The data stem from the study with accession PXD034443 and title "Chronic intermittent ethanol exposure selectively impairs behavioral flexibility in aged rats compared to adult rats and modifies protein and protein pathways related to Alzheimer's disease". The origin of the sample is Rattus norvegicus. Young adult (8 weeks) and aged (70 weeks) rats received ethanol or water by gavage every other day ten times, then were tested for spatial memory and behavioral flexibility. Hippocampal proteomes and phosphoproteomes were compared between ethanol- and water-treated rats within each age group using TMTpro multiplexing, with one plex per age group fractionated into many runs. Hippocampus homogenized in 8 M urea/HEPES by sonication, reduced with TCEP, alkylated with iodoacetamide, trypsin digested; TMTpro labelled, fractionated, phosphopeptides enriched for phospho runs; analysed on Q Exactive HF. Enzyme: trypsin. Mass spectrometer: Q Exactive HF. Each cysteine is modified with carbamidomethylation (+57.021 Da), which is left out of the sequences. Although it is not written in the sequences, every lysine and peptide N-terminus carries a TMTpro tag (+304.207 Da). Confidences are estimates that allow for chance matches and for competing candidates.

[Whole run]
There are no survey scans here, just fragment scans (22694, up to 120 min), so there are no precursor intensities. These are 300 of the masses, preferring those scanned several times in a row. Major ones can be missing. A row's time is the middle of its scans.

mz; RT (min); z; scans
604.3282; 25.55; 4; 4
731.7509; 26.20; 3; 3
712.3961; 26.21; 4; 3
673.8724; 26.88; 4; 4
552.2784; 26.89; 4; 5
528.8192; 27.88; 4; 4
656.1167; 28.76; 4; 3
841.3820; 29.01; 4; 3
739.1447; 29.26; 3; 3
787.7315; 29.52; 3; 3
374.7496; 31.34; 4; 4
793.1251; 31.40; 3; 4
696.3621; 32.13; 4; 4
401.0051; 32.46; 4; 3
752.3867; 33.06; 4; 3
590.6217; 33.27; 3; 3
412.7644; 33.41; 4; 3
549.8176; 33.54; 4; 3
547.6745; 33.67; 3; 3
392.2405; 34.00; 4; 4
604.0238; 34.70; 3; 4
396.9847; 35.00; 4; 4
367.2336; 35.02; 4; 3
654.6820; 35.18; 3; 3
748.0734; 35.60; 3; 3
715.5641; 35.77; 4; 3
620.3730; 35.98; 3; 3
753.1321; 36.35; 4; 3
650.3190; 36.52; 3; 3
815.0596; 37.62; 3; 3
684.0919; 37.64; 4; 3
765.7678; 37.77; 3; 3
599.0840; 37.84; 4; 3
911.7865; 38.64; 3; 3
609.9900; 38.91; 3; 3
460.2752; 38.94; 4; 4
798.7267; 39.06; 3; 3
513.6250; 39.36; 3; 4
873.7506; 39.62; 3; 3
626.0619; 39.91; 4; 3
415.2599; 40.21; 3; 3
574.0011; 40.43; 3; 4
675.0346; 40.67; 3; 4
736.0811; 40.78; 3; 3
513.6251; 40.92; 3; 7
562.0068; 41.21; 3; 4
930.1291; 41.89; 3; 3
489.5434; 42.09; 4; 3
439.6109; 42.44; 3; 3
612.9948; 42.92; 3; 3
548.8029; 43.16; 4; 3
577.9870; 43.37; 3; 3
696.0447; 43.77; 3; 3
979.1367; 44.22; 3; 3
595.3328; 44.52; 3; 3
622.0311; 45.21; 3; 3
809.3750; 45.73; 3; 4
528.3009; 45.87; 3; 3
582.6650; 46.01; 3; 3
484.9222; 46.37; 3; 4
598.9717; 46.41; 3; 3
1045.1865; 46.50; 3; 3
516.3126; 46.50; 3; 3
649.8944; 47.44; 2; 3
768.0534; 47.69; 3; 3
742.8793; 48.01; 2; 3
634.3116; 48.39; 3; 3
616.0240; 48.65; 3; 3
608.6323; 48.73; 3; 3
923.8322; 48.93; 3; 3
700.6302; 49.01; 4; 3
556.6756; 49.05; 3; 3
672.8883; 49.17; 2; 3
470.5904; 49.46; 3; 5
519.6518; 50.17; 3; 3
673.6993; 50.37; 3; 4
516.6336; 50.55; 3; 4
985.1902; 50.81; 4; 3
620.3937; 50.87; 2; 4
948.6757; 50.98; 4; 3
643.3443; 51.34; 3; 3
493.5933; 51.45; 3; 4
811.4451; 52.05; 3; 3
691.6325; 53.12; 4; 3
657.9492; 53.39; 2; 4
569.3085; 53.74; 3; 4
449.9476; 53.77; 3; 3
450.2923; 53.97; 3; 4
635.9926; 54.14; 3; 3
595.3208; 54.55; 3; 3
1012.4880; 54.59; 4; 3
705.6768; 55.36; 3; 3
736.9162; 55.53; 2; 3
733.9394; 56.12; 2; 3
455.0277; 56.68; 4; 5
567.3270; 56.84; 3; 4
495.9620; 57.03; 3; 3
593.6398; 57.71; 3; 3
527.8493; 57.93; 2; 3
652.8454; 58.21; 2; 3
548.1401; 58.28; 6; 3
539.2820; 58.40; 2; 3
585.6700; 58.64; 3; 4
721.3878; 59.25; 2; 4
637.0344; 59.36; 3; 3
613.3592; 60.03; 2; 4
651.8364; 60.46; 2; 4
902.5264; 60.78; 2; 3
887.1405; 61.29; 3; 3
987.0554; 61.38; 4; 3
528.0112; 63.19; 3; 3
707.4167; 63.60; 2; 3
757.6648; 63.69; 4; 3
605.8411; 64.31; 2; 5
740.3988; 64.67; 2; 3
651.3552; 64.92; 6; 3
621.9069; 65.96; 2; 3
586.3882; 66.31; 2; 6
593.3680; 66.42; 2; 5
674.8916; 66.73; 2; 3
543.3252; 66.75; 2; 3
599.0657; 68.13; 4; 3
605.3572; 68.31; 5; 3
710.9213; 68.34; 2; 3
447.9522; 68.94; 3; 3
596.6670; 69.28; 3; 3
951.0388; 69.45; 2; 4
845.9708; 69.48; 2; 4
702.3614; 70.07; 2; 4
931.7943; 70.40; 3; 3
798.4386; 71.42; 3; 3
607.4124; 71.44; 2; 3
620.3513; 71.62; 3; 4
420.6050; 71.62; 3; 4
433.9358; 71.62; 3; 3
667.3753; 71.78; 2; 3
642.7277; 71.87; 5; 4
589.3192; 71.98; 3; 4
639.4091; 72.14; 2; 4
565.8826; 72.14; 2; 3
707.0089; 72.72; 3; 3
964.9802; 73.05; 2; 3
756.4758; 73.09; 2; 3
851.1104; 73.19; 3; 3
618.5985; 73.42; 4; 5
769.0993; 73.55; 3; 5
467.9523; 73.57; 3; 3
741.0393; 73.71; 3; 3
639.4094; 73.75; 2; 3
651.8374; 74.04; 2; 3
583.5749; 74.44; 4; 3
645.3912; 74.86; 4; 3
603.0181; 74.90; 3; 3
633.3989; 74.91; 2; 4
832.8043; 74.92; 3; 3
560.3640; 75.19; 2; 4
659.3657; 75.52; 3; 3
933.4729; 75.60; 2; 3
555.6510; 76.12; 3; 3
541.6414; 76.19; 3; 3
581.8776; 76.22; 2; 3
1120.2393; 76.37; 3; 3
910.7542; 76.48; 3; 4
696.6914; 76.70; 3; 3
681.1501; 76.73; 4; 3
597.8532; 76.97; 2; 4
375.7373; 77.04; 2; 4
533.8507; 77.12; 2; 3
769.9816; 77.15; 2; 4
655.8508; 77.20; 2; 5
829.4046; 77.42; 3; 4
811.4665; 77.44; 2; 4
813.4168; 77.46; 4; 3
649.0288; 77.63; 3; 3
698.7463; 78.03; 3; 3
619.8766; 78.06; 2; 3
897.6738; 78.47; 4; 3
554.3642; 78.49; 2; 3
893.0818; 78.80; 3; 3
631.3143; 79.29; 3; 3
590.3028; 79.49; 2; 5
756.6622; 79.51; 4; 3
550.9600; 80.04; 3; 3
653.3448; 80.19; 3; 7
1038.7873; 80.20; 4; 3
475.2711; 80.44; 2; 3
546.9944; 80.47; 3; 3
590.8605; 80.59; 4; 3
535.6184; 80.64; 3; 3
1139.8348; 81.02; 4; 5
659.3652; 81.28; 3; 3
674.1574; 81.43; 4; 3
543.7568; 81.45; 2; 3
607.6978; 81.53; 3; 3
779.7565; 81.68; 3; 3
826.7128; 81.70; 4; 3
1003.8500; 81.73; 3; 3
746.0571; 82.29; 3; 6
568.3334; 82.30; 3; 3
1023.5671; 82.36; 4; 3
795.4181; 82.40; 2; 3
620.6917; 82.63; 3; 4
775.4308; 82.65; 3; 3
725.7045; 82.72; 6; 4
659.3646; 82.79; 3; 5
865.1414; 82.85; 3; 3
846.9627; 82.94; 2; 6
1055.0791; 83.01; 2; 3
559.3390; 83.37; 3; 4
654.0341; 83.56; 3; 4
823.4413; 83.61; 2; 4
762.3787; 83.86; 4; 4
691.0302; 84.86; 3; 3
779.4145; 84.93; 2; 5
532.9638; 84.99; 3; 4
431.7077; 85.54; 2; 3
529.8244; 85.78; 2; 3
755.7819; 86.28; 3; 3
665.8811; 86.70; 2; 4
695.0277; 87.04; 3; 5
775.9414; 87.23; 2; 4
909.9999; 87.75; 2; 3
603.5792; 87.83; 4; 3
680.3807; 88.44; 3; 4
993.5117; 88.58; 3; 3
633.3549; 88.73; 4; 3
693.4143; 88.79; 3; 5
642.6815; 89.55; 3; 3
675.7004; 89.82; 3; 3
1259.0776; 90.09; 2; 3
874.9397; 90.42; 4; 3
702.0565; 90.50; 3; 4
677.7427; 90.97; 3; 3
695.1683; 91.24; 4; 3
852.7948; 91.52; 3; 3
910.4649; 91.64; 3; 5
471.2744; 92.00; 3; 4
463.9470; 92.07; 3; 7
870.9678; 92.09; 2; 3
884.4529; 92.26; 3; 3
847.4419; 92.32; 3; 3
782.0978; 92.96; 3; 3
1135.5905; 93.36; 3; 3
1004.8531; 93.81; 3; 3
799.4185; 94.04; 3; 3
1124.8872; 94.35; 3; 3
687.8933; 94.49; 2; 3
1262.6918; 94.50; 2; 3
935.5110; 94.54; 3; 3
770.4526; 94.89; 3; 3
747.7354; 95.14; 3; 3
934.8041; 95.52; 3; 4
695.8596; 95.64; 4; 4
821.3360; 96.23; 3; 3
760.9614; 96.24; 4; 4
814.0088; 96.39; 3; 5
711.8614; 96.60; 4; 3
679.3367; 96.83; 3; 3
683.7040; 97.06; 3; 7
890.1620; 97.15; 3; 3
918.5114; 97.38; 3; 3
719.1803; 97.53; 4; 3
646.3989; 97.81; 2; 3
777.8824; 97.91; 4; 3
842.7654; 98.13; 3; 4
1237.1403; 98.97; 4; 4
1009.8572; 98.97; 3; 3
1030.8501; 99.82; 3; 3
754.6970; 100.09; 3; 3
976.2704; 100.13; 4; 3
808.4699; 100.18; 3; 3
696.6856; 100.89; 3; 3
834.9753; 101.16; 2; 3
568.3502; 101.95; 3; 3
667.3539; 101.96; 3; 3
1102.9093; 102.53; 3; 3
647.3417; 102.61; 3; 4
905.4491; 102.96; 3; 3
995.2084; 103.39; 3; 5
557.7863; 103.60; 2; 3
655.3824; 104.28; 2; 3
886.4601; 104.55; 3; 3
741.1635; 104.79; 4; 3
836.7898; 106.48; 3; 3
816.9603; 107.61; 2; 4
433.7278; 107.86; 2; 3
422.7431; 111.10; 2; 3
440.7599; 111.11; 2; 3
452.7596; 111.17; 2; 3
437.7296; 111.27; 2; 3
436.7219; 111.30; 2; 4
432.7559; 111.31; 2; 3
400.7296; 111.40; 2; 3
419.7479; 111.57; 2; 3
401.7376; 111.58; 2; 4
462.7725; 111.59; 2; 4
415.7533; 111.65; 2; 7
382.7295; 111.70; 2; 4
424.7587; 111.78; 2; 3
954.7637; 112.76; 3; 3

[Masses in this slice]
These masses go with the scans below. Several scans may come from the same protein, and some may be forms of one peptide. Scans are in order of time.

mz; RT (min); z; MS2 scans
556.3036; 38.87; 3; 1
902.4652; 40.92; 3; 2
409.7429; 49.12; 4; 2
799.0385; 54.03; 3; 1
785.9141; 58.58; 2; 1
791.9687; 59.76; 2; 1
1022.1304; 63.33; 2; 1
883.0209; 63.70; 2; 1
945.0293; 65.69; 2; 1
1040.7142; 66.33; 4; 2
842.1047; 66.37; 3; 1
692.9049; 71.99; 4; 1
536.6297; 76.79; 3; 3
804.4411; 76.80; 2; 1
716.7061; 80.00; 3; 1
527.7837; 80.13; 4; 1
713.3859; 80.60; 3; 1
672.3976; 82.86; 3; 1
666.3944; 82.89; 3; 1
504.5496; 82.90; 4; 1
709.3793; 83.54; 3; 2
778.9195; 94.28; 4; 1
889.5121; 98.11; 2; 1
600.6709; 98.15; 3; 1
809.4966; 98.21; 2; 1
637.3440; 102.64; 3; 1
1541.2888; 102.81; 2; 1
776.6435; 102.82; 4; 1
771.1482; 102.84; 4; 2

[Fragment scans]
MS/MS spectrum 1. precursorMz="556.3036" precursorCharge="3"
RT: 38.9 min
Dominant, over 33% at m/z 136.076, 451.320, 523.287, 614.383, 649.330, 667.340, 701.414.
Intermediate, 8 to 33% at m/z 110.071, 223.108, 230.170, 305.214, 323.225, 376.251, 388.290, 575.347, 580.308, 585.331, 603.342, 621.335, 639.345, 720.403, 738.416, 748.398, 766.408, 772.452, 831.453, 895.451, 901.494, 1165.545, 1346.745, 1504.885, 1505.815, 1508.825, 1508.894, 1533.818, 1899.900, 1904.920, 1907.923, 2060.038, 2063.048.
Fragment ions: 451.320 is y(1) +K, 614.383 is y(2) +Y, 701.414 is y(3) +S, 772.452 is y(4) +A, 901.494 is y(5) +E, 376.251 is b(1) +A, 523.287 is b(2) +M[+15.9949], 580.308 is b(3) +G, 667.340 is b(4) +S, 766.408 is b(5) +V, 895.451 is b(6) +E, 603.342 is b(4)-CH4SO, 649.330 is b(4)-H2O, 748.398 is b(5)-H2O, 831.453 is b(6)-CH4SO, 639.345 is a(4), 738.416 is a(5), 136.076 is Y immonium, 305.214 is whole tag
Best candidate: AM[+15.9949]GSVEASYK
How sure: firm

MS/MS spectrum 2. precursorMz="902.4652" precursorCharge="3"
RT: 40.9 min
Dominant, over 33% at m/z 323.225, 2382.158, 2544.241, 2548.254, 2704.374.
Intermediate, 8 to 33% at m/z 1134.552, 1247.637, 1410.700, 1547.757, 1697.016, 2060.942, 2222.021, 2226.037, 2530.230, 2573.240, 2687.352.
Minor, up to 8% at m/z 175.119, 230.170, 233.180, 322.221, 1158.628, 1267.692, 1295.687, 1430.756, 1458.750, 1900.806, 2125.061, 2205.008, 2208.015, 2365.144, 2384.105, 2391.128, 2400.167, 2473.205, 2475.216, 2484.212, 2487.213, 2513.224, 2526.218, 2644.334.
Fragment ions: no ion series assigned
Best candidate: unknown

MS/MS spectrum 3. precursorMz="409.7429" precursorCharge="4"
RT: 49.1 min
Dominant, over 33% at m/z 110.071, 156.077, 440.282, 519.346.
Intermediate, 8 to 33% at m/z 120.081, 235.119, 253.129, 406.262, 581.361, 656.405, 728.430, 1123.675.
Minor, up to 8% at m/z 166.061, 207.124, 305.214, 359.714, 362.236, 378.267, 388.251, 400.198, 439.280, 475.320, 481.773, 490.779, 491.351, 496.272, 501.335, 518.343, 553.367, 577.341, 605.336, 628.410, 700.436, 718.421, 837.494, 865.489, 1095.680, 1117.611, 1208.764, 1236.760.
Fragment ions: no ion series assigned
Best candidate: unidentified

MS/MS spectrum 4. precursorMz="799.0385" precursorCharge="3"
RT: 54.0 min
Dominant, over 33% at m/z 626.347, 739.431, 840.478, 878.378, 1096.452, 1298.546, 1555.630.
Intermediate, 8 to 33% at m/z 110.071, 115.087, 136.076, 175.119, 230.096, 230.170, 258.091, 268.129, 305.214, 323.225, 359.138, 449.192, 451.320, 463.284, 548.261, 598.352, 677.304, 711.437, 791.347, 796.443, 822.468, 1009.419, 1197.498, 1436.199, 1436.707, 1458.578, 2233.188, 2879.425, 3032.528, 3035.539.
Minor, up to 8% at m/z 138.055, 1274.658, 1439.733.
Fragment ions: 175.119 is y(1) +R, 449.192 is y(3) +CN, 548.261 is y(4) +V, 677.304 is y(5) +E, 791.347 is y(6) +N, 878.378 is y(7) +S, 1009.419 is y(8) +M, 1096.452 is y(9) +S, 1197.498 is y(10) +T, 1298.546 is y(11) +T, 1458.578 is y(12) +C, 1555.630 is y(13) +P, 463.284 is b(2) +SA, 626.347 is b(3) +Y, 739.431 is b(4) +I, 840.478 is b(5) +T, 822.468 is b(5)-H2O, 598.352 is a(3), 711.437 is a(4), 230.096 is int(PC-CO), 258.091 is int(PC), 359.138 is int(TPC), 136.076 is Y immonium, 305.214 is whole tag
Best candidate: SAYITPCTTSMSNEVCNR
How sure: firm

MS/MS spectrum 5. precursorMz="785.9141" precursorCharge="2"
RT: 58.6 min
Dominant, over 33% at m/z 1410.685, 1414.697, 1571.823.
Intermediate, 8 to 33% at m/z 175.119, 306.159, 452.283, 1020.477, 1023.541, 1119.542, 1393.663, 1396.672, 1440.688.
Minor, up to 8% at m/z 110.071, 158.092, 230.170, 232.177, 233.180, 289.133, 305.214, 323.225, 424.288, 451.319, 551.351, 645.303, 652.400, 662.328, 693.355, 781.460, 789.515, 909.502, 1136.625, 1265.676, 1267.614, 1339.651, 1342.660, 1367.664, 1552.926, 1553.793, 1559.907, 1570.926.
Fragment ions: 175.119 is y(1) +R, 306.159 is y(2) +M, 662.328 is y(5) +NIE, 1020.477 is y(8) +TQE, 1119.542 is y(9) +V, 452.283 is b(1) +F, 551.351 is b(2) +V, 652.400 is b(3) +T, 909.502 is b(5) +QE, 1023.541 is b(6) +N, 1136.625 is b(7) +I, 1265.676 is b(8) +E, 158.092 is y(1)-NH3, 289.133 is y(2)-NH3, 645.303 is y(5)-NH3, 424.288 is a(1), 305.214 is whole tag
Best candidate: FVTQENIEMR
How sure: firm

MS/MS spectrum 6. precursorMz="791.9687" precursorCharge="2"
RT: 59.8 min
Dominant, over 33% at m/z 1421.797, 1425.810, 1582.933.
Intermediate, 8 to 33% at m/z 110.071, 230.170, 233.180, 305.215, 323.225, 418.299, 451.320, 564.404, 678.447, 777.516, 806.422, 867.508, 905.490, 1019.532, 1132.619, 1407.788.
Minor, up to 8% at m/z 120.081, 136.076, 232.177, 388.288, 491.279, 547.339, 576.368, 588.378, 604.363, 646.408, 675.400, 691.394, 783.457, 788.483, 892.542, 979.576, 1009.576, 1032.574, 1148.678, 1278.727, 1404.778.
Fragment ions: 451.320 is y(1) +K, 564.404 is y(2) +L, 678.447 is y(3) +N, 777.516 is y(4) +V, 892.542 is y(5) +D, 979.576 is y(6) +S, 491.279 is b(2) +EG, 604.363 is b(3) +L, 691.394 is b(4) +S, 806.422 is b(5) +D, 905.490 is b(6) +V, 1019.532 is b(7) +N, 1132.619 is b(8) +L, 576.368 is a(3), 783.457 is prec-NH3++, 1582.933 is prec, 305.215 is whole tag
Best candidate: EGLSDVNLK
How sure: firm

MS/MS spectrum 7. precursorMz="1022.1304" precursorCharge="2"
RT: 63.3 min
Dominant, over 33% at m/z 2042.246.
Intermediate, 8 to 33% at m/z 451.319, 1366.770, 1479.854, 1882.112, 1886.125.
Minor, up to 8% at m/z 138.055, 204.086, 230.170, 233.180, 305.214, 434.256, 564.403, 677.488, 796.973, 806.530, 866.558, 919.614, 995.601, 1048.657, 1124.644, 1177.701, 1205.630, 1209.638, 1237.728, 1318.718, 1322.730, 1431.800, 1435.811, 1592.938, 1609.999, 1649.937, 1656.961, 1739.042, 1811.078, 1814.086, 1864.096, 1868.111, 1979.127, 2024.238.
Fragment ions: 451.319 is y(1) +K, 564.403 is y(2) +L, 677.488 is y(3) +L, 806.530 is y(4) +E, 919.614 is y(5) +L, 1048.657 is y(6) +E, 1177.701 is y(7) +E, 1609.999 is y(8) +K, 434.256 is b(1) +E, 866.558 is b(2) +K, 995.601 is b(3) +E, 1124.644 is b(4) +E, 1237.728 is b(5) +L, 1366.770 is b(6) +E, 1479.854 is b(7) +L, 1592.938 is b(8) +L, 796.973 is b(8)++, 305.214 is whole tag
Best candidate: EKEELELLK
How sure: firm

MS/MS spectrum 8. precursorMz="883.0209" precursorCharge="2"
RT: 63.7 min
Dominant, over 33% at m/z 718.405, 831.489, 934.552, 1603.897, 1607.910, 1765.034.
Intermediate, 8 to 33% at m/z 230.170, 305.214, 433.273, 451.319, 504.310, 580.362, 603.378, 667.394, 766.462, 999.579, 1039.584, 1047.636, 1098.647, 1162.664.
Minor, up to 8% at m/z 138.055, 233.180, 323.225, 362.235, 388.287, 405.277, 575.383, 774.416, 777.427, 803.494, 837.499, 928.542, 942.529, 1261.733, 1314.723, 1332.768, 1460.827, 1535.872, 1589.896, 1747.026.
Fragment ions: 451.319 is y(1) +K, 580.362 is y(2) +E, 667.394 is y(3) +S, 766.462 is y(4) +V, 837.499 is y(5) +A, 934.552 is y(6) +P, 1047.636 is y(7) +L, 1162.664 is y(8) +D, 1261.733 is y(9) +V, 1332.768 is y(10) +A, 362.235 is b(1) +G, 433.273 is b(2) +A, 504.310 is b(3) +A, 603.378 is b(4) +V, 718.405 is b(5) +D, 831.489 is b(6) +L, 928.542 is b(7) +P, 999.579 is b(8) +A, 1098.647 is b(9) +V, 1314.723 is b(11) +SE, 405.277 is a(2), 575.383 is a(4), 803.494 is a(6), 1765.034 is prec, 305.214 is whole tag
Best candidate: GAAVDLPAVSEK
How sure: firm

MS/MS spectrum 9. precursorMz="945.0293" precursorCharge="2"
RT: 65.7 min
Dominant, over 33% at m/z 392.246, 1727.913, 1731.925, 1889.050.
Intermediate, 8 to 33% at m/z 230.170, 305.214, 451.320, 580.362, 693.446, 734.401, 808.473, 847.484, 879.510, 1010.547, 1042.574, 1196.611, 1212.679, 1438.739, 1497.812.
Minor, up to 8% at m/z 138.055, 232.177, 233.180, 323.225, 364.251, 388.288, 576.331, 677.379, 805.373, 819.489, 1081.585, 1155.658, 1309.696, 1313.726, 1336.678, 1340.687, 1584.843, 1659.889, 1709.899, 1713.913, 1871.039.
Fragment ions: 451.320 is y(1) +K, 580.362 is y(2) +E, 693.446 is y(3) +L, 808.473 is y(4) +N[+0.9840], 879.510 is y(5) +A, 1042.574 is y(6) +Y, 1155.658 is y(7) +L, 1212.679 is y(8) +G, 1313.726 is y(9) +T, 1497.812 is y(11) +PS, 392.246 is b(1) +S, 576.331 is b(3) +PS, 677.379 is b(4) +T, 734.401 is b(5) +G, 847.484 is b(6) +L, 1010.547 is b(7) +Y, 1081.585 is b(8) +A, 1196.611 is b(9) +N[+0.9840], 1309.696 is b(10) +L, 1438.739 is b(11) +E, 364.251 is a(1), 819.489 is a(6), 1889.050 is prec, 305.214 is whole tag
Best candidate: SPSTGLYAN[+0.9840]LEK
How sure: firm

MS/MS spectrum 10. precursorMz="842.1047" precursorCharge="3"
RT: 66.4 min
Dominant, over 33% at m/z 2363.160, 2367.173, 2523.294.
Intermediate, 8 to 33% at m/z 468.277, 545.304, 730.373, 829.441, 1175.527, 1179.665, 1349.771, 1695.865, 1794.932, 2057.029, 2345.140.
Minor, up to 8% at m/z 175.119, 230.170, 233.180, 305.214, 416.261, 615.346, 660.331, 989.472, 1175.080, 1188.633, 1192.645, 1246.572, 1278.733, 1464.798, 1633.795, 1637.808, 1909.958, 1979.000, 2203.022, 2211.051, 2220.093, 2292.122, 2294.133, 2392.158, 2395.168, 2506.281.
Fragment ions: 175.119 is y(1) +R, 416.261 is y(3) +LQ, 545.304 is y(4) +E, 660.331 is y(5) +D, 1179.665 is y(7) +SK, 1278.733 is y(8) +V, 1349.771 is y(9) +A, 1464.798 is y(10) +D, 1695.865 is y(12) +CA, 1794.932 is y(13) +V, 1909.958 is y(14) +D, 2057.029 is y(15) +F, 468.277 is b(1) +Y, 615.346 is b(2) +F, 730.373 is b(3) +D, 829.441 is b(4) +V, 989.472 is b(5) +C, 1175.527 is b(7) +AD, 1246.572 is b(8) +A, 305.214 is whole tag
Best candidate: YFDVCADAVSKDELQR
How sure: firm

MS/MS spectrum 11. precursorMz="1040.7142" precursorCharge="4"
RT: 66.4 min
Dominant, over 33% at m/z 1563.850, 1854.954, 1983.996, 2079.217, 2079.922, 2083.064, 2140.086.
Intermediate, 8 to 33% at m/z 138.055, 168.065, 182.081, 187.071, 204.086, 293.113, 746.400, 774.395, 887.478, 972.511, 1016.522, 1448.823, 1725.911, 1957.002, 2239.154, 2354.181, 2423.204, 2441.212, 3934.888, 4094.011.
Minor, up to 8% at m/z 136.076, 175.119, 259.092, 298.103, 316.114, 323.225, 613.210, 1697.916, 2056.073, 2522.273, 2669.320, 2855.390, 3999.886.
Fragment ions: no ion series assigned
Best candidate: no reliable match

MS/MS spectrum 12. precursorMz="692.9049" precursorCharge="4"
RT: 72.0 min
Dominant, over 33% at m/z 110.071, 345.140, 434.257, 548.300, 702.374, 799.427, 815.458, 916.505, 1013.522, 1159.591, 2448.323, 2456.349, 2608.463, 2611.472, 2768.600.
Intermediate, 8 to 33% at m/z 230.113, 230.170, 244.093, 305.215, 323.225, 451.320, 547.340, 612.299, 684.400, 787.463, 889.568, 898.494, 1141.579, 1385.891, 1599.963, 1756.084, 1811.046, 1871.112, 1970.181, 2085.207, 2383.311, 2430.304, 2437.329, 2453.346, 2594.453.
Fragment ions: 451.320 is y(1) +K, 889.568 is y(5), 1756.084 is y(10), 1871.112 is y(11) +D, 1970.181 is y(12) +V, 2085.207 is y(13) +D, 434.257 is b(1) +E, 547.340 is b(2) +L, 684.400 is b(3) +H, 799.427 is b(4) +D, 898.494 is b(5) +V, 1013.522 is b(6) +D, 2768.600 is prec, 110.071 is H immonium, 305.215 is whole tag
Best candidate: ELHDVDLAEVKPLVEK + a sodium ion in place of a proton (+21.982 Da) (site open)
How sure: good

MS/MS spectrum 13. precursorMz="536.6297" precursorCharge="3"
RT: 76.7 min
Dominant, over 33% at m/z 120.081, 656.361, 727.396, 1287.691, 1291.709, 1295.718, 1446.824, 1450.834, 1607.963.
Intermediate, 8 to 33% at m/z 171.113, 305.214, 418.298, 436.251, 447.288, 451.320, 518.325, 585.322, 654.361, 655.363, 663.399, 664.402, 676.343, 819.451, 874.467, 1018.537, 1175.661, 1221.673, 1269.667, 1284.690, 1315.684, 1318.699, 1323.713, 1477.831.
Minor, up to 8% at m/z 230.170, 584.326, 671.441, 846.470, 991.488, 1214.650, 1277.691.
Fragment ions: 676.343 is y(5), 991.488 is y(8) +SDI, 447.288 is b(2) +AA, 518.325 is b(3) +A, 819.451 is b(6) +VSD, 305.214 is whole tag
Best candidate: AAAVSDIQELMR
How sure: good

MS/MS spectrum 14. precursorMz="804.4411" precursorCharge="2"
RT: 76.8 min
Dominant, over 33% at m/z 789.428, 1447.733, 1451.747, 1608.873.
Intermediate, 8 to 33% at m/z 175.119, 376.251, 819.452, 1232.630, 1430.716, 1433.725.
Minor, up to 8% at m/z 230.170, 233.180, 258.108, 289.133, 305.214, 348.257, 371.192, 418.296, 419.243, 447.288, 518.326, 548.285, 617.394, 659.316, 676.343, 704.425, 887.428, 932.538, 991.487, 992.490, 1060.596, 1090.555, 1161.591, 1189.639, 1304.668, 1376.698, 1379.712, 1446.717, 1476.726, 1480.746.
The same neutral mass as scan 13, at another charge and at about the same time. Shared peaks include scan 13's b(2), b(3), b(6), y(5) and y(8).
Fragment ions: 175.119 is y(1) +R, 419.243 is y(3) +LM, 548.285 is y(4) +E, 676.343 is y(5) +Q, 789.428 is y(6) +I, 991.487 is y(8) +SD, 1090.555 is y(9) +V, 1161.591 is y(10) +A, 1232.630 is y(11) +A, 376.251 is b(1) +A, 447.288 is b(2) +A, 518.326 is b(3) +A, 617.394 is b(4) +V, 704.425 is b(5) +S, 819.452 is b(6) +D, 932.538 is b(7) +I, 1060.596 is b(8) +Q, 1189.639 is b(9) +E, 289.133 is y(2)-NH3, 659.316 is y(5)-NH3, 887.428 is y(7)-NH3, 348.257 is a(1), 371.192 is int(IQE), 305.214 is whole tag
Best candidate: AAAVSDIQELMR
How sure: firm

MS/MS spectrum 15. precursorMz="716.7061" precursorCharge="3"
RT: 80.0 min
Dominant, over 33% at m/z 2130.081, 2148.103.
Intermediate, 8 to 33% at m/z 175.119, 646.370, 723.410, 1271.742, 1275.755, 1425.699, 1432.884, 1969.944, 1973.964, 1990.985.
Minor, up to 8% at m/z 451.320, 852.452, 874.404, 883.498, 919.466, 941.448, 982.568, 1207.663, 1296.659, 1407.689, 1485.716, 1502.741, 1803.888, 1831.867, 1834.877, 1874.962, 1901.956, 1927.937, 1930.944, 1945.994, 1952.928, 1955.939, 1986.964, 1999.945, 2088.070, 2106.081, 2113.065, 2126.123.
Fragment ions: 175.119 is y(1) +R, 646.370 is y(6), 919.466 is y(9) +ASD, 1296.659 is y(12) +ILE[+21.9819], 1425.699 is y(13) +E, 723.410 is b(3) +RFD, 852.452 is b(4) +E, 1502.741 is b(10), 1803.888 is b(13) +GIM, 1407.689 is y(13)-H2O, 1485.716 is b(10)-NH3, 2148.103 is prec
Best candidate: RFDEILEASDGIMVAR and a sodium ion in place of a proton (+21.982 Da), position not fixed by the fragments
How sure: tentative

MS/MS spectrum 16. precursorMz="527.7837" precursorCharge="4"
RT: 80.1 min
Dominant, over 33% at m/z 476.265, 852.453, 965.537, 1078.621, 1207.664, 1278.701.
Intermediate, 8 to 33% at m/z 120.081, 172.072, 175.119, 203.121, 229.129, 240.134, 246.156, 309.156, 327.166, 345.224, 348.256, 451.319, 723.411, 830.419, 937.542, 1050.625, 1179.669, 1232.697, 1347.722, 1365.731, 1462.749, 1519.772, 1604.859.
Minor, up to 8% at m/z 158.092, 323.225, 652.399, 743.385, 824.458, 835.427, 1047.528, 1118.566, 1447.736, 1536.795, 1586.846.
Fragment ions: 175.119 is y(1) +R, 246.156 is y(2) +A, 345.224 is y(3) +V, 476.265 is y(4) +M, 743.385 is y(7) +D[-18.0106]GI, 830.419 is y(8) +S, 723.411 is b(3) +RFD, 852.453 is b(4) +E, 965.537 is b(5) +I, 1078.621 is b(6) +L, 1207.664 is b(7) +E, 1278.701 is b(8) +A, 1365.731 is b(9) +S, 1462.749 is b(10) +D[-18.0106], 1519.772 is b(11) +G, 158.092 is y(1)-NH3, 229.129 is y(2)-NH3, 835.427 is b(4)-NH3, 1347.722 is b(9)-H2O, 824.458 is a(4), 937.542 is a(5), 1050.625 is a(6), 1179.669 is a(7), 120.081 is F immonium
Best candidate: RFDEILEASD[-18.0106]GIMVAR
How sure: fair
Could also be: RFDEILEAS[-18.0106]DGIMVAR (speculative)

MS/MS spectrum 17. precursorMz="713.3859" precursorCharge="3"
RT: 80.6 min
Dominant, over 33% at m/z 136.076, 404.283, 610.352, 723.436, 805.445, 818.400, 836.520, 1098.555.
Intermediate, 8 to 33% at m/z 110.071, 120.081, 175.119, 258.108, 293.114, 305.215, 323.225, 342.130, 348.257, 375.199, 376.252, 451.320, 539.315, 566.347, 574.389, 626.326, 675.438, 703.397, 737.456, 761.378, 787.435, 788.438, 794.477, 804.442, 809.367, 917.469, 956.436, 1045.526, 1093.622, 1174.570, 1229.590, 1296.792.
Fragment ions: 175.119 is y(1) +R, 375.199 is y(3) +AE, 761.378 is y(7), 818.400 is y(8) +G, 917.469 is y(9) +V, 1045.526 is y(10) +Q, 1174.570 is y(11) +E, 376.252 is b(1) +A, 539.315 is b(2) +Y, 610.352 is b(3) +A, 723.436 is b(4) +L, 836.520 is b(5) +L, 1093.622 is b(7) +QE, 348.257 is a(1), 258.108 is int(QE), 136.076 is Y immonium, 305.215 is whole tag
Best candidate: AYALLQEQVGGTLDAER
How sure: firm

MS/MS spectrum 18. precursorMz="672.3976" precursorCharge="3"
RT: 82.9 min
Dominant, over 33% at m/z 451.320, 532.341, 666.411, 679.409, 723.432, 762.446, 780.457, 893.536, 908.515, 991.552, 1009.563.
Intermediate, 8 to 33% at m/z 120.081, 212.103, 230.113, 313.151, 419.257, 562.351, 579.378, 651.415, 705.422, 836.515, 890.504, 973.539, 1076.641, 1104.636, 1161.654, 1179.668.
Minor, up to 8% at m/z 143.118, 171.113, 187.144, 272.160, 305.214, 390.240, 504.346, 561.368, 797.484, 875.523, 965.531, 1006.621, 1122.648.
Fragment ions: 451.320 is y(1) +K, 579.378 is y(2) +Q, 666.411 is y(3) +S, 723.432 is y(4) +G, 836.515 is y(5) +L, 893.536 is y(6) +G, 1006.621 is y(7) +L, 419.257 is b(1) +N, 532.341 is b(2) +L, 679.409 is b(3) +F, 780.457 is b(4) +T, 908.515 is b(5) +Q, 1009.563 is b(6) +T, 1122.648 is b(7) +L, 1179.668 is b(8) +G, 561.368 is y(2)-H2O, 562.351 is y(2)-NH3, 705.422 is y(4)-H2O, 875.523 is y(6)-H2O, 762.446 is b(4)-H2O, 890.504 is b(5)-H2O, 991.552 is b(6)-H2O, 1104.636 is b(7)-H2O, 1161.654 is b(8)-H2O, 504.346 is a(2), 651.415 is a(3), 143.118 is int(LG-CO), 171.113 is int(LG), 212.103 is int(TQ-H2O), 230.113 is int(TQ), 272.160 is int(TLG), 120.081 is F immonium, 305.214 is whole tag
Best candidate: NLFTQTLGLGSQK
How sure: firm

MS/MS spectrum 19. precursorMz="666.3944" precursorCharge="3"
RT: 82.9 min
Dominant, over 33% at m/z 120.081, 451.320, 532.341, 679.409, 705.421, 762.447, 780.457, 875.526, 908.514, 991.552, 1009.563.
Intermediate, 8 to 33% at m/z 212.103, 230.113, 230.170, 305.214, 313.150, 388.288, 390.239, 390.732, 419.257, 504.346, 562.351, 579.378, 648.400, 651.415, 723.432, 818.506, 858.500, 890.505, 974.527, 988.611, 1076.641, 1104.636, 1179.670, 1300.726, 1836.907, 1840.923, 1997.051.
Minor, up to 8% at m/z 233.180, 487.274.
Compared with scan 18, the neutral mass is about 18.01 Da lighter. The peaks in common include that scan's b(2), b(3), b(4), b(5), b(6), b(8), y(1) and y(2). Moved by the same mass: scan 18's y(3) to 648.400, y(4) to 705.421, y(5) to 818.506, y(6) to 875.526, y(7) to 988.611.
Fragment ions: 451.320 is y(1) +K, 579.378 is y(2) +Q, 648.400 is y(3) +S[-18.0106], 705.421 is y(4) +G, 818.506 is y(5) +L, 875.526 is y(6) +G, 988.611 is y(7) +L, 419.257 is b(1) +N, 532.341 is b(2) +L, 679.409 is b(3) +F, 780.457 is b(4) +T, 908.514 is b(5) +Q, 1009.563 is b(6) +T, 1179.670 is b(8) +LG, 562.351 is y(2)-NH3, 858.500 is y(6)-NH3, 762.447 is b(4)-H2O, 890.505 is b(5)-H2O, 991.552 is b(6)-H2O, 1104.636 is b(7)-H2O, 504.346 is a(2), 651.415 is a(3), 212.103 is int(TQ-H2O), 230.113 is int(TQ), 120.081 is F immonium, 305.214 is whole tag
Best candidate: NLFTQTLGLGS[-18.0106]QK
How sure: good

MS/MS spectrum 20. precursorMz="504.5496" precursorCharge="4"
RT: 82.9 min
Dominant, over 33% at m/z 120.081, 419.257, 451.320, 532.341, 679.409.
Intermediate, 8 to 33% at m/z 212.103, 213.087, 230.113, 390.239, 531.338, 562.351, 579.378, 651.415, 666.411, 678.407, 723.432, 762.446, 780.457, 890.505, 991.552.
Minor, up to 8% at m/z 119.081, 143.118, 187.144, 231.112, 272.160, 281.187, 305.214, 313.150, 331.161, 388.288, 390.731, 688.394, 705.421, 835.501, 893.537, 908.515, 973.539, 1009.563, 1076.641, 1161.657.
The same neutral mass as scan 18, at another charge and at about the same time. Shared peaks include that scan's b(4), b(5), b(6), y(1), y(2), y(3), y(4) and y(6).
Fragment ions: 451.320 is y(1) +K, 579.378 is y(2) +Q, 666.411 is y(3) +S, 723.432 is y(4) +G, 893.537 is y(6) +GL, 419.257 is b(1) +N, 532.341 is b(2) +L, 679.409 is b(3) +F, 780.457 is b(4) +T, 908.515 is b(5) +Q, 1009.563 is b(6) +T, 562.351 is y(2)-NH3, 705.421 is y(4)-H2O, 762.446 is b(4)-H2O, 890.505 is b(5)-H2O, 991.552 is b(6)-H2O, 1161.657 is b(8)-H2O, 651.415 is a(3), 212.103 is int(TQ-H2O), 230.113 is int(TQ), 272.160 is int(TLG), 313.150 is int(TQT-H2O), 331.161 is int(TQT), 120.081 is F immonium, 305.214 is whole tag
Best candidate: NLFTQTLGLGSQK
How sure: firm

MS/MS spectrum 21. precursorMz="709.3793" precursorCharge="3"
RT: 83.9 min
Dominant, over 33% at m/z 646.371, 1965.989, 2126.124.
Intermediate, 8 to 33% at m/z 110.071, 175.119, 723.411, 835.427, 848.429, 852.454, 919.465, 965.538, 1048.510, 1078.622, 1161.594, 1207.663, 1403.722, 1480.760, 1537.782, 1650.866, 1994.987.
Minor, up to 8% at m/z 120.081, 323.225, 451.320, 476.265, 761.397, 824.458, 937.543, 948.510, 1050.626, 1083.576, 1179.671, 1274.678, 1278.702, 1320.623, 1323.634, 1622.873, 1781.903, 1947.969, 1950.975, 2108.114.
Fragment ions: 175.119 is y(1) +R, 476.265 is y(4) +MVA, 646.371 is y(6) +GI, 761.397 is y(7) +D, 848.429 is y(8) +S, 919.465 is y(9) +A, 1048.510 is y(10) +E, 1161.594 is y(11) +L, 1274.678 is y(12) +I, 1403.722 is y(13) +E, 723.411 is b(3) +RFD, 852.454 is b(4) +E, 965.538 is b(5) +I, 1078.622 is b(6) +L, 1207.663 is b(7) +E, 1278.702 is b(8) +A, 1480.760 is b(10) +SD, 1537.782 is b(11) +G, 1650.866 is b(12) +I, 1781.903 is b(13) +M, 835.427 is b(4)-NH3, 948.510 is b(5)-NH3, 824.458 is a(4), 937.543 is a(5), 1050.626 is a(6), 1179.671 is a(7), 1622.873 is a(12), 2126.124 is prec, 120.081 is F immonium
Best candidate: RFDEILEASDGIMVAR
How sure: firm

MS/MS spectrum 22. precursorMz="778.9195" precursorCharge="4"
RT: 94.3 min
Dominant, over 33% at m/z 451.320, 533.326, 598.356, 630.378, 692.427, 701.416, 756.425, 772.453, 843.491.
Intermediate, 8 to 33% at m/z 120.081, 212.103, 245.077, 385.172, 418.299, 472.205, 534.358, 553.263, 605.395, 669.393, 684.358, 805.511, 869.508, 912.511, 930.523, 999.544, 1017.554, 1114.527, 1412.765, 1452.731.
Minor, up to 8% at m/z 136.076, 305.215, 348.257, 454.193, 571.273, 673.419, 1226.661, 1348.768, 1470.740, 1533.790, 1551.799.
Fragment ions: 451.320 is y(1) +K, 598.356 is y(2) +M[+15.9949], 669.393 is y(3) +A, 756.425 is y(4) +S, 869.508 is y(5) +I, 1226.661 is y(8) +DEL, 1412.765 is y(10) +SV, 418.299 is b(1) +L, 533.326 is b(2) +D, 630.378 is b(3) +P, 701.416 is b(4) +A, 772.453 is b(5) +A, 843.491 is b(6) +A, 930.523 is b(7) +S, 1017.554 is b(8) +S, 534.358 is y(2)-CH4SO, 605.395 is y(3)-CH4SO, 692.427 is y(4)-CH4SO, 805.511 is y(5)-CH4SO, 1348.768 is y(10)-CH4SO, 912.511 is b(7)-H2O, 999.544 is b(8)-H2O, 1470.740 is b(13)-H2O, 673.419 is a(4), 245.077 is int(DE), 385.172 is int(PTGE), 472.205 is int(PTGES), 571.273 is int(PTGESV), 305.215 is whole tag
Best candidate: LDPAAASSPTGESVISVDELISAM[+15.9949]K
How sure: firm

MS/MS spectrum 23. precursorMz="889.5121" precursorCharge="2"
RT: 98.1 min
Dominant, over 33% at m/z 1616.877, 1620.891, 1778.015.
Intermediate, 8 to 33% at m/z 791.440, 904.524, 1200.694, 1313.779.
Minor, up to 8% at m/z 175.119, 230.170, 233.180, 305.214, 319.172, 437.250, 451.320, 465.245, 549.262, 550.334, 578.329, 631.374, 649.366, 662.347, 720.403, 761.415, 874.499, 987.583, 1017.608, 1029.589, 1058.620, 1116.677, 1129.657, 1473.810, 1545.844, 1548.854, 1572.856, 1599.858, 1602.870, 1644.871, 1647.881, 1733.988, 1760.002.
Fragment ions: 175.119 is y(1) +R, 319.172 is y(3) +SG, 549.262 is y(5) +TE, 662.347 is y(6) +L, 761.415 is y(7) +V, 874.499 is y(8) +I, 987.583 is y(9) +L, 1058.620 is y(10) +A, 1129.657 is y(11) +A, 1200.694 is y(12) +A, 1313.779 is y(13) +L, 465.245 is b(1) +C, 578.329 is b(2) +L, 649.366 is b(3) +A, 720.403 is b(4) +A, 791.440 is b(5) +A, 904.524 is b(6) +L, 1017.608 is b(7) +I, 1116.677 is b(8) +V, 437.250 is a(1), 550.334 is a(2), 1778.015 is prec, 305.214 is whole tag
Best candidate: CLAAALIVLTESGR
How sure: firm

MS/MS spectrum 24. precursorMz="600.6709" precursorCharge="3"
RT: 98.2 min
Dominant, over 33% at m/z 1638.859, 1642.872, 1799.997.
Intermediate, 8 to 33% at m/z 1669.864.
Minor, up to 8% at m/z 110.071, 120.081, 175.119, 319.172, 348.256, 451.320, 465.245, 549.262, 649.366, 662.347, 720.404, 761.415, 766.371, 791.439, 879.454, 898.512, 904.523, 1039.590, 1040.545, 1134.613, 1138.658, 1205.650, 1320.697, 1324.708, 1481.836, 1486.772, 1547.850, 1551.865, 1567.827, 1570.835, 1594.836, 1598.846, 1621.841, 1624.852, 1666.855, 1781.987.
Fragment ions: no ion series assigned
Best candidate: no reliable match

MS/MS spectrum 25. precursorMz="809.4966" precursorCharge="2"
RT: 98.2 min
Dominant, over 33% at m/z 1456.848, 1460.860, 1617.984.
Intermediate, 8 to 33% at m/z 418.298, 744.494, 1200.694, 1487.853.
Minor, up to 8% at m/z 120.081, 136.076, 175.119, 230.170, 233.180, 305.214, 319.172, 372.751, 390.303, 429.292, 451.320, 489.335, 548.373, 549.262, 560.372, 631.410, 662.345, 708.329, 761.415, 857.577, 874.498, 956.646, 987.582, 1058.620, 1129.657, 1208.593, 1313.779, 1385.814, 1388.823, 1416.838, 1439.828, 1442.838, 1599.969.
Compared with scan 23, the neutral mass is about 160.03 Da lighter. Shared peaks include scan 23's y(5), y(6), y(7), y(8), y(9), y(10), y(11) and y(12). Moved by the same mass: scan 23's b(2) to 418.298 (b(1) here), b(3) to 489.335 (b(2) here), b(4) to 560.372 (b(3) here), b(5) to 631.410 (b(4) here), b(6) to 744.494 (b(5) here).
Fragment ions: 175.119 is y(1) +R, 319.172 is y(3) +SG, 549.262 is y(5) +TE, 662.345 is y(6) +L, 761.415 is y(7) +V, 874.498 is y(8) +I, 987.582 is y(9) +L, 1058.620 is y(10) +A, 1129.657 is y(11) +A, 1200.694 is y(12) +A, 418.298 is b(1) +L, 489.335 is b(2) +A, 560.372 is b(3) +A, 631.410 is b(4) +A, 744.494 is b(5) +L, 857.577 is b(6) +I, 956.646 is b(7) +V, 390.303 is a(1), 1617.984 is prec, 305.214 is whole tag
Best candidate: LAAALIVLTESGR
How sure: firm

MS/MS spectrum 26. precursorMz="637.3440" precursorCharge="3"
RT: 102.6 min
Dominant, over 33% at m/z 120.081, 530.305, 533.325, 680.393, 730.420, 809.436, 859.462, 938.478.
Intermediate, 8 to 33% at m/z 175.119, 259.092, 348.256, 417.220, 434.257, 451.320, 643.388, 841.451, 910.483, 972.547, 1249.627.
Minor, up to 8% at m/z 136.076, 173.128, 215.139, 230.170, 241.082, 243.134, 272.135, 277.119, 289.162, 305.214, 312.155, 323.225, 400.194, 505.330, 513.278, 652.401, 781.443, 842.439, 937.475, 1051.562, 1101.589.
Fragment ions: 175.119 is y(1) +R, 289.162 is y(2) +N, 417.220 is y(3) +Q, 530.305 is y(4) +L, 643.388 is y(5) +I, 730.420 is y(6) +S, 859.462 is y(7) +E, 972.547 is y(8) +I, 1101.589 is y(9) +E, 434.257 is b(1) +E, 533.325 is b(2) +V, 680.393 is b(3) +F, 809.436 is b(4) +E, 938.478 is b(5) +E, 1051.562 is b(6) +I, 272.135 is y(2)-NH3, 400.194 is y(3)-NH3, 513.278 is y(4)-NH3, 841.451 is y(7)-H2O, 842.439 is y(7)-NH3, 1249.627 is b(8)-H2O, 505.330 is a(2), 652.401 is a(3), 781.443 is a(4), 910.483 is a(5), 215.139 is int(EI-CO), 241.082 is int(EE-H2O), 243.134 is int(EI), 259.092 is int(EE), 277.119 is int(FE), 120.081 is F immonium, 305.214 is whole tag
Best candidate: EVFEEIESILQNR
How sure: firm

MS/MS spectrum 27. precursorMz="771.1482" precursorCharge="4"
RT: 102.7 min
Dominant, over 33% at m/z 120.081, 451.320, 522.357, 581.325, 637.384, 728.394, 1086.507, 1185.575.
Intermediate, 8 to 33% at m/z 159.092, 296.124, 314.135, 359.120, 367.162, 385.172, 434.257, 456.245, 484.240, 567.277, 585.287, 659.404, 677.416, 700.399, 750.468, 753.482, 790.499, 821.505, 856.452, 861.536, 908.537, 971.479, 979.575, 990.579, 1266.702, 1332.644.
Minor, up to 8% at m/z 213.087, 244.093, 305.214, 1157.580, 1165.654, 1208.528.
Fragment ions: 451.320 is y(1) +K, 522.357 is y(2) +A, 637.384 is y(3) +D, 750.468 is y(4) +L, 821.505 is y(5) +A, 908.537 is y(6) +S, 979.575 is y(7) +A, 1165.654 is y(8) +W, 1266.702 is y(9) +T, 434.257 is b(1) +E, 581.325 is b(2) +F, 728.394 is b(3) +F, 856.452 is b(4) +Q, 971.479 is b(5) +D, 1086.507 is b(6) +D, 1185.575 is b(7) +V, 1332.644 is b(8) +F, 700.399 is a(3), 1157.580 is a(7), 213.087 is int(PD), 244.093 is int(QD), 296.124 is int(PDT-H2O), 314.135 is int(PDT), 359.120 is int(QDD), 385.172 is int(PDTA), 484.240 is int(PDTAV), 585.287 is int(PDTAVT), 120.081 is F immonium, 159.092 is W immonium, 305.214 is whole tag
Best candidate: EFFQDDVFPDTAVTWASALDAK
How sure: firm

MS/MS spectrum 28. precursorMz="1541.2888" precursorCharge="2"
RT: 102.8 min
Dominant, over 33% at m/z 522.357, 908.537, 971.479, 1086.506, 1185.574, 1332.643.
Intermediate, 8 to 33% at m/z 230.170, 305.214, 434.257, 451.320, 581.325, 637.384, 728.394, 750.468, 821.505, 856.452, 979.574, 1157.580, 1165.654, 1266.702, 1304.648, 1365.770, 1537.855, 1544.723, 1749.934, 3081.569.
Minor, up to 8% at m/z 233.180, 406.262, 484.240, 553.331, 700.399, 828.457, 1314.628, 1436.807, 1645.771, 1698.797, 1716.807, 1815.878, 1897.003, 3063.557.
The same neutral mass as scan 27, in a different charge state and at about the same time. Recurring here: scan 27's y(2), y(3), y(4), y(5), y(6), y(7), y(8) and y(9).
Fragment ions: 451.320 is y(1) +K, 522.357 is y(2) +A, 637.384 is y(3) +D, 750.468 is y(4) +L, 821.505 is y(5) +A, 908.537 is y(6) +S, 979.574 is y(7) +A, 1165.654 is y(8) +W, 1266.702 is y(9) +T, 1365.770 is y(10) +V, 1436.807 is y(11) +A, 1537.855 is y(12) +T, 1749.934 is y(14) +PD, 1897.003 is y(15) +F, 434.257 is b(1) +E, 581.325 is b(2) +F, 728.394 is b(3) +F, 856.452 is b(4) +Q, 971.479 is b(5) +D, 1086.506 is b(6) +D, 1185.574 is b(7) +V, 1332.643 is b(8) +F, 1544.723 is b(10) +PD, 1645.771 is b(11) +T, 1716.807 is b(12) +A, 1815.878 is b(13) +V, 1314.628 is b(8)-H2O, 1698.797 is b(12)-H2O, 406.262 is a(1), 553.331 is a(2), 700.399 is a(3), 828.457 is a(4), 1157.580 is a(7), 1304.648 is a(8), 3081.569 is prec, 484.240 is int(PDTAV), 305.214 is whole tag
Best candidate: EFFQDDVFPDTAVTWASALDAK
How sure: firm

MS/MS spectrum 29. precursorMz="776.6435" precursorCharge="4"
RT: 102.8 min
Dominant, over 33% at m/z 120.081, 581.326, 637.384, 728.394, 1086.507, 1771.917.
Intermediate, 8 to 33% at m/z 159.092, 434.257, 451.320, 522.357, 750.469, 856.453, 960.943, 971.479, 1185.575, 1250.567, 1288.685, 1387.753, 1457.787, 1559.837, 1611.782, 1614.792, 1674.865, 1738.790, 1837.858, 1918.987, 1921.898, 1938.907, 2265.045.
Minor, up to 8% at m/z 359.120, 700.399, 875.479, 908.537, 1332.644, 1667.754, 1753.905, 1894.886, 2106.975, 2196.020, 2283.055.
Compared with scan 27, the neutral mass is about 21.98 Da heavier. Recurring here: scan 27's b(6), b(7), b(8), y(1), y(2), y(3), y(4) and y(6).
Fragment ions: 451.320 is y(1) +K, 522.357 is y(2) +A, 637.384 is y(3) +D, 750.469 is y(4) +L, 908.537 is y(6) +SA, 1674.865 is y(13), 1771.917 is y(14) +P, 1918.987 is y(15) +F, 434.257 is b(1) +E, 581.326 is b(2) +F, 728.394 is b(3) +F, 856.453 is b(4) +Q, 971.479 is b(5) +D, 1086.507 is b(6) +D, 1185.575 is b(7) +V, 1332.644 is b(8) +F, 1667.754 is b(11) +PD[+21.9819]T, 1738.790 is b(12) +A, 1837.858 is b(13) +V, 1938.907 is b(14) +T, 2196.020 is b(16) +WA, 2283.055 is b(17) +S, 1753.905 is y(14)-H2O, 2106.975 is b(15)-H2O, 2265.045 is b(17)-H2O, 700.399 is a(3), 359.120 is int(QDD), 120.081 is F immonium, 159.092 is W immonium
Best candidate: EFFQDDVFPDTAVTWASALDAK, carrying a sodium ion in place of a proton (+21.982 Da) at an undetermined site
How sure: good

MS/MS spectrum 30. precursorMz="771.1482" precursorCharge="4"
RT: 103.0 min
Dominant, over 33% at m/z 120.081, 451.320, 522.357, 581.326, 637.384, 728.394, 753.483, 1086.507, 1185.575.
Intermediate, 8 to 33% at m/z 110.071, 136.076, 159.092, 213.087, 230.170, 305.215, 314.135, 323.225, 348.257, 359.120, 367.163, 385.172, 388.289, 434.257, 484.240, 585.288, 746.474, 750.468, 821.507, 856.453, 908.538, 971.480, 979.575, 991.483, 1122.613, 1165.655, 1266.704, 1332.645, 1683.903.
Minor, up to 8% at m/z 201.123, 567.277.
The same precursor as scan 27 and at about the same time. Shared peaks include scan 27's y(2), y(3), y(4), y(5), y(6), y(7), y(8) and y(9).
Fragment ions: 451.320 is y(1) +K, 522.357 is y(2) +A, 637.384 is y(3) +D, 750.468 is y(4) +L, 821.507 is y(5) +A, 908.538 is y(6) +S, 979.575 is y(7) +A, 1165.655 is y(8) +W, 1266.704 is y(9) +T, 434.257 is b(1) +E, 581.326 is b(2) +F, 728.394 is b(3) +F, 856.453 is b(4) +Q, 971.480 is b(5) +D, 1086.507 is b(6) +D, 1185.575 is b(7) +V, 1332.645 is b(8) +F, 201.123 is int(VT), 213.087 is int(PD), 314.135 is int(PDT), 359.120 is int(QDD), 385.172 is int(PDTA), 484.240 is int(PDTAV), 585.288 is int(PDTAVT), 120.081 is F immonium, 159.092 is W immonium, 305.215 is whole tag
Best candidate: EFFQDDVFPDTAVTWASALDAK
How sure: firm

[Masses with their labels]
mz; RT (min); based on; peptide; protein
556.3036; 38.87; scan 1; AM[+15.9949]GSVEASYK; Pkm
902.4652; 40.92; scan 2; unassigned; -
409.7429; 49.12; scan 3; unassigned; -
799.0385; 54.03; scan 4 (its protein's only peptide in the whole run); SAYITPCTTSMSNEVCNR; Gfra1 (rests on one peptide)
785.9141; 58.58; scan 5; FVTQENIEMR; Jakmip3
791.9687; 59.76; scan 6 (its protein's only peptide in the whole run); EGLSDVNLK; Eef1akmt2 (rests on one peptide)
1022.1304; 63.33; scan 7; EKEELELLK; Letm1
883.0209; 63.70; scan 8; GAAVDLPAVSEK; Pkm
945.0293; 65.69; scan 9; SPSTGLYAN[+0.9840]LEK; Sirt2
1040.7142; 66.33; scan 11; unassigned; -
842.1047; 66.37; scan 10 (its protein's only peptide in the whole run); YFDVCADAVSKDELQR; Cert1 (rests on one peptide)
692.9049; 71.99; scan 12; ELHDVDLAEVKPLVEK, carrying a sodium ion in place of a proton (+21.982 Da) at an undetermined site; Ndrg1
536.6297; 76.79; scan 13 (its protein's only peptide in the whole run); AAAVSDIQELMR; Psmd9 (rests on one peptide)
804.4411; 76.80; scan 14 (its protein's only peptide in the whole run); AAAVSDIQELMR; Psmd9 (rests on one peptide)
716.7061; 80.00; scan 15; RFDEILEASDGIMVAR with a sodium ion in place of a proton (+21.982 Da) (unlocalised) (only a guess); Pkm, if the peptide is right
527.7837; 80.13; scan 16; RFDEILEASD[-18.0106]GIMVAR (site uncertain); Pkm
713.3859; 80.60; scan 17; AYALLQEQVGGTLDAER; Jakmip3
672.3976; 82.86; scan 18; NLFTQTLGLGSQK; Sirt2
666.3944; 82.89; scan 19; NLFTQTLGLGS[-18.0106]QK; Sirt2
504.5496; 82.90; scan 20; NLFTQTLGLGSQK; Sirt2
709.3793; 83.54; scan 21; RFDEILEASDGIMVAR; Pkm
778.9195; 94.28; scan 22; LDPAAASSPTGESVISVDELISAM[+15.9949]K; Letm1
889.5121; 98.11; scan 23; CLAAALIVLTESGR; Pkm
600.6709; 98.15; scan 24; unassigned; -
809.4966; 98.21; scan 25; LAAALIVLTESGR; Pkm
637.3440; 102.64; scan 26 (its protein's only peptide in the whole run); EVFEEIESILQNR; Scrn3 (rests on one peptide)
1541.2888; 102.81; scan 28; EFFQDDVFPDTAVTWASALDAK; Coro7
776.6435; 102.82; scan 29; EFFQDDVFPDTAVTWASALDAK with a sodium ion in place of a proton (+21.982 Da); the site is not settled; Coro7
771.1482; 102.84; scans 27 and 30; EFFQDDVFPDTAVTWASALDAK; Coro7

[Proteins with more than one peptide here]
- Scans 1, 8, 16, 21, 23 and 25: 5 peptides of Pyruvate kinase PKM (Pkm, P11980). These scans cover residues 213-224, 279-294 and 413-436 of its 531 residues. Scan 15 may belong here too.
- Scans 5 and 17: 2 peptides of Janus kinase and microtubule interacting protein 3 (Jakmip3, D3ZXX4). These scans cover residues 364-373 and 515-531 of its 846 residues.
- Scans 7 and 22: 2 peptides of Mitochondrial proton/calcium exchanger protein (Letm1, Q5XIN6). These scans cover residues 564-572 and 634-658 of its 739 residues.
- Scans 9, 18, 19 and 20: 2 peptides of NAD-dependent protein deacetylase sirtuin-2 (Sirt2, Q5RJQ4). These scans cover residues 6-18 and 61-72 of its 350 residues.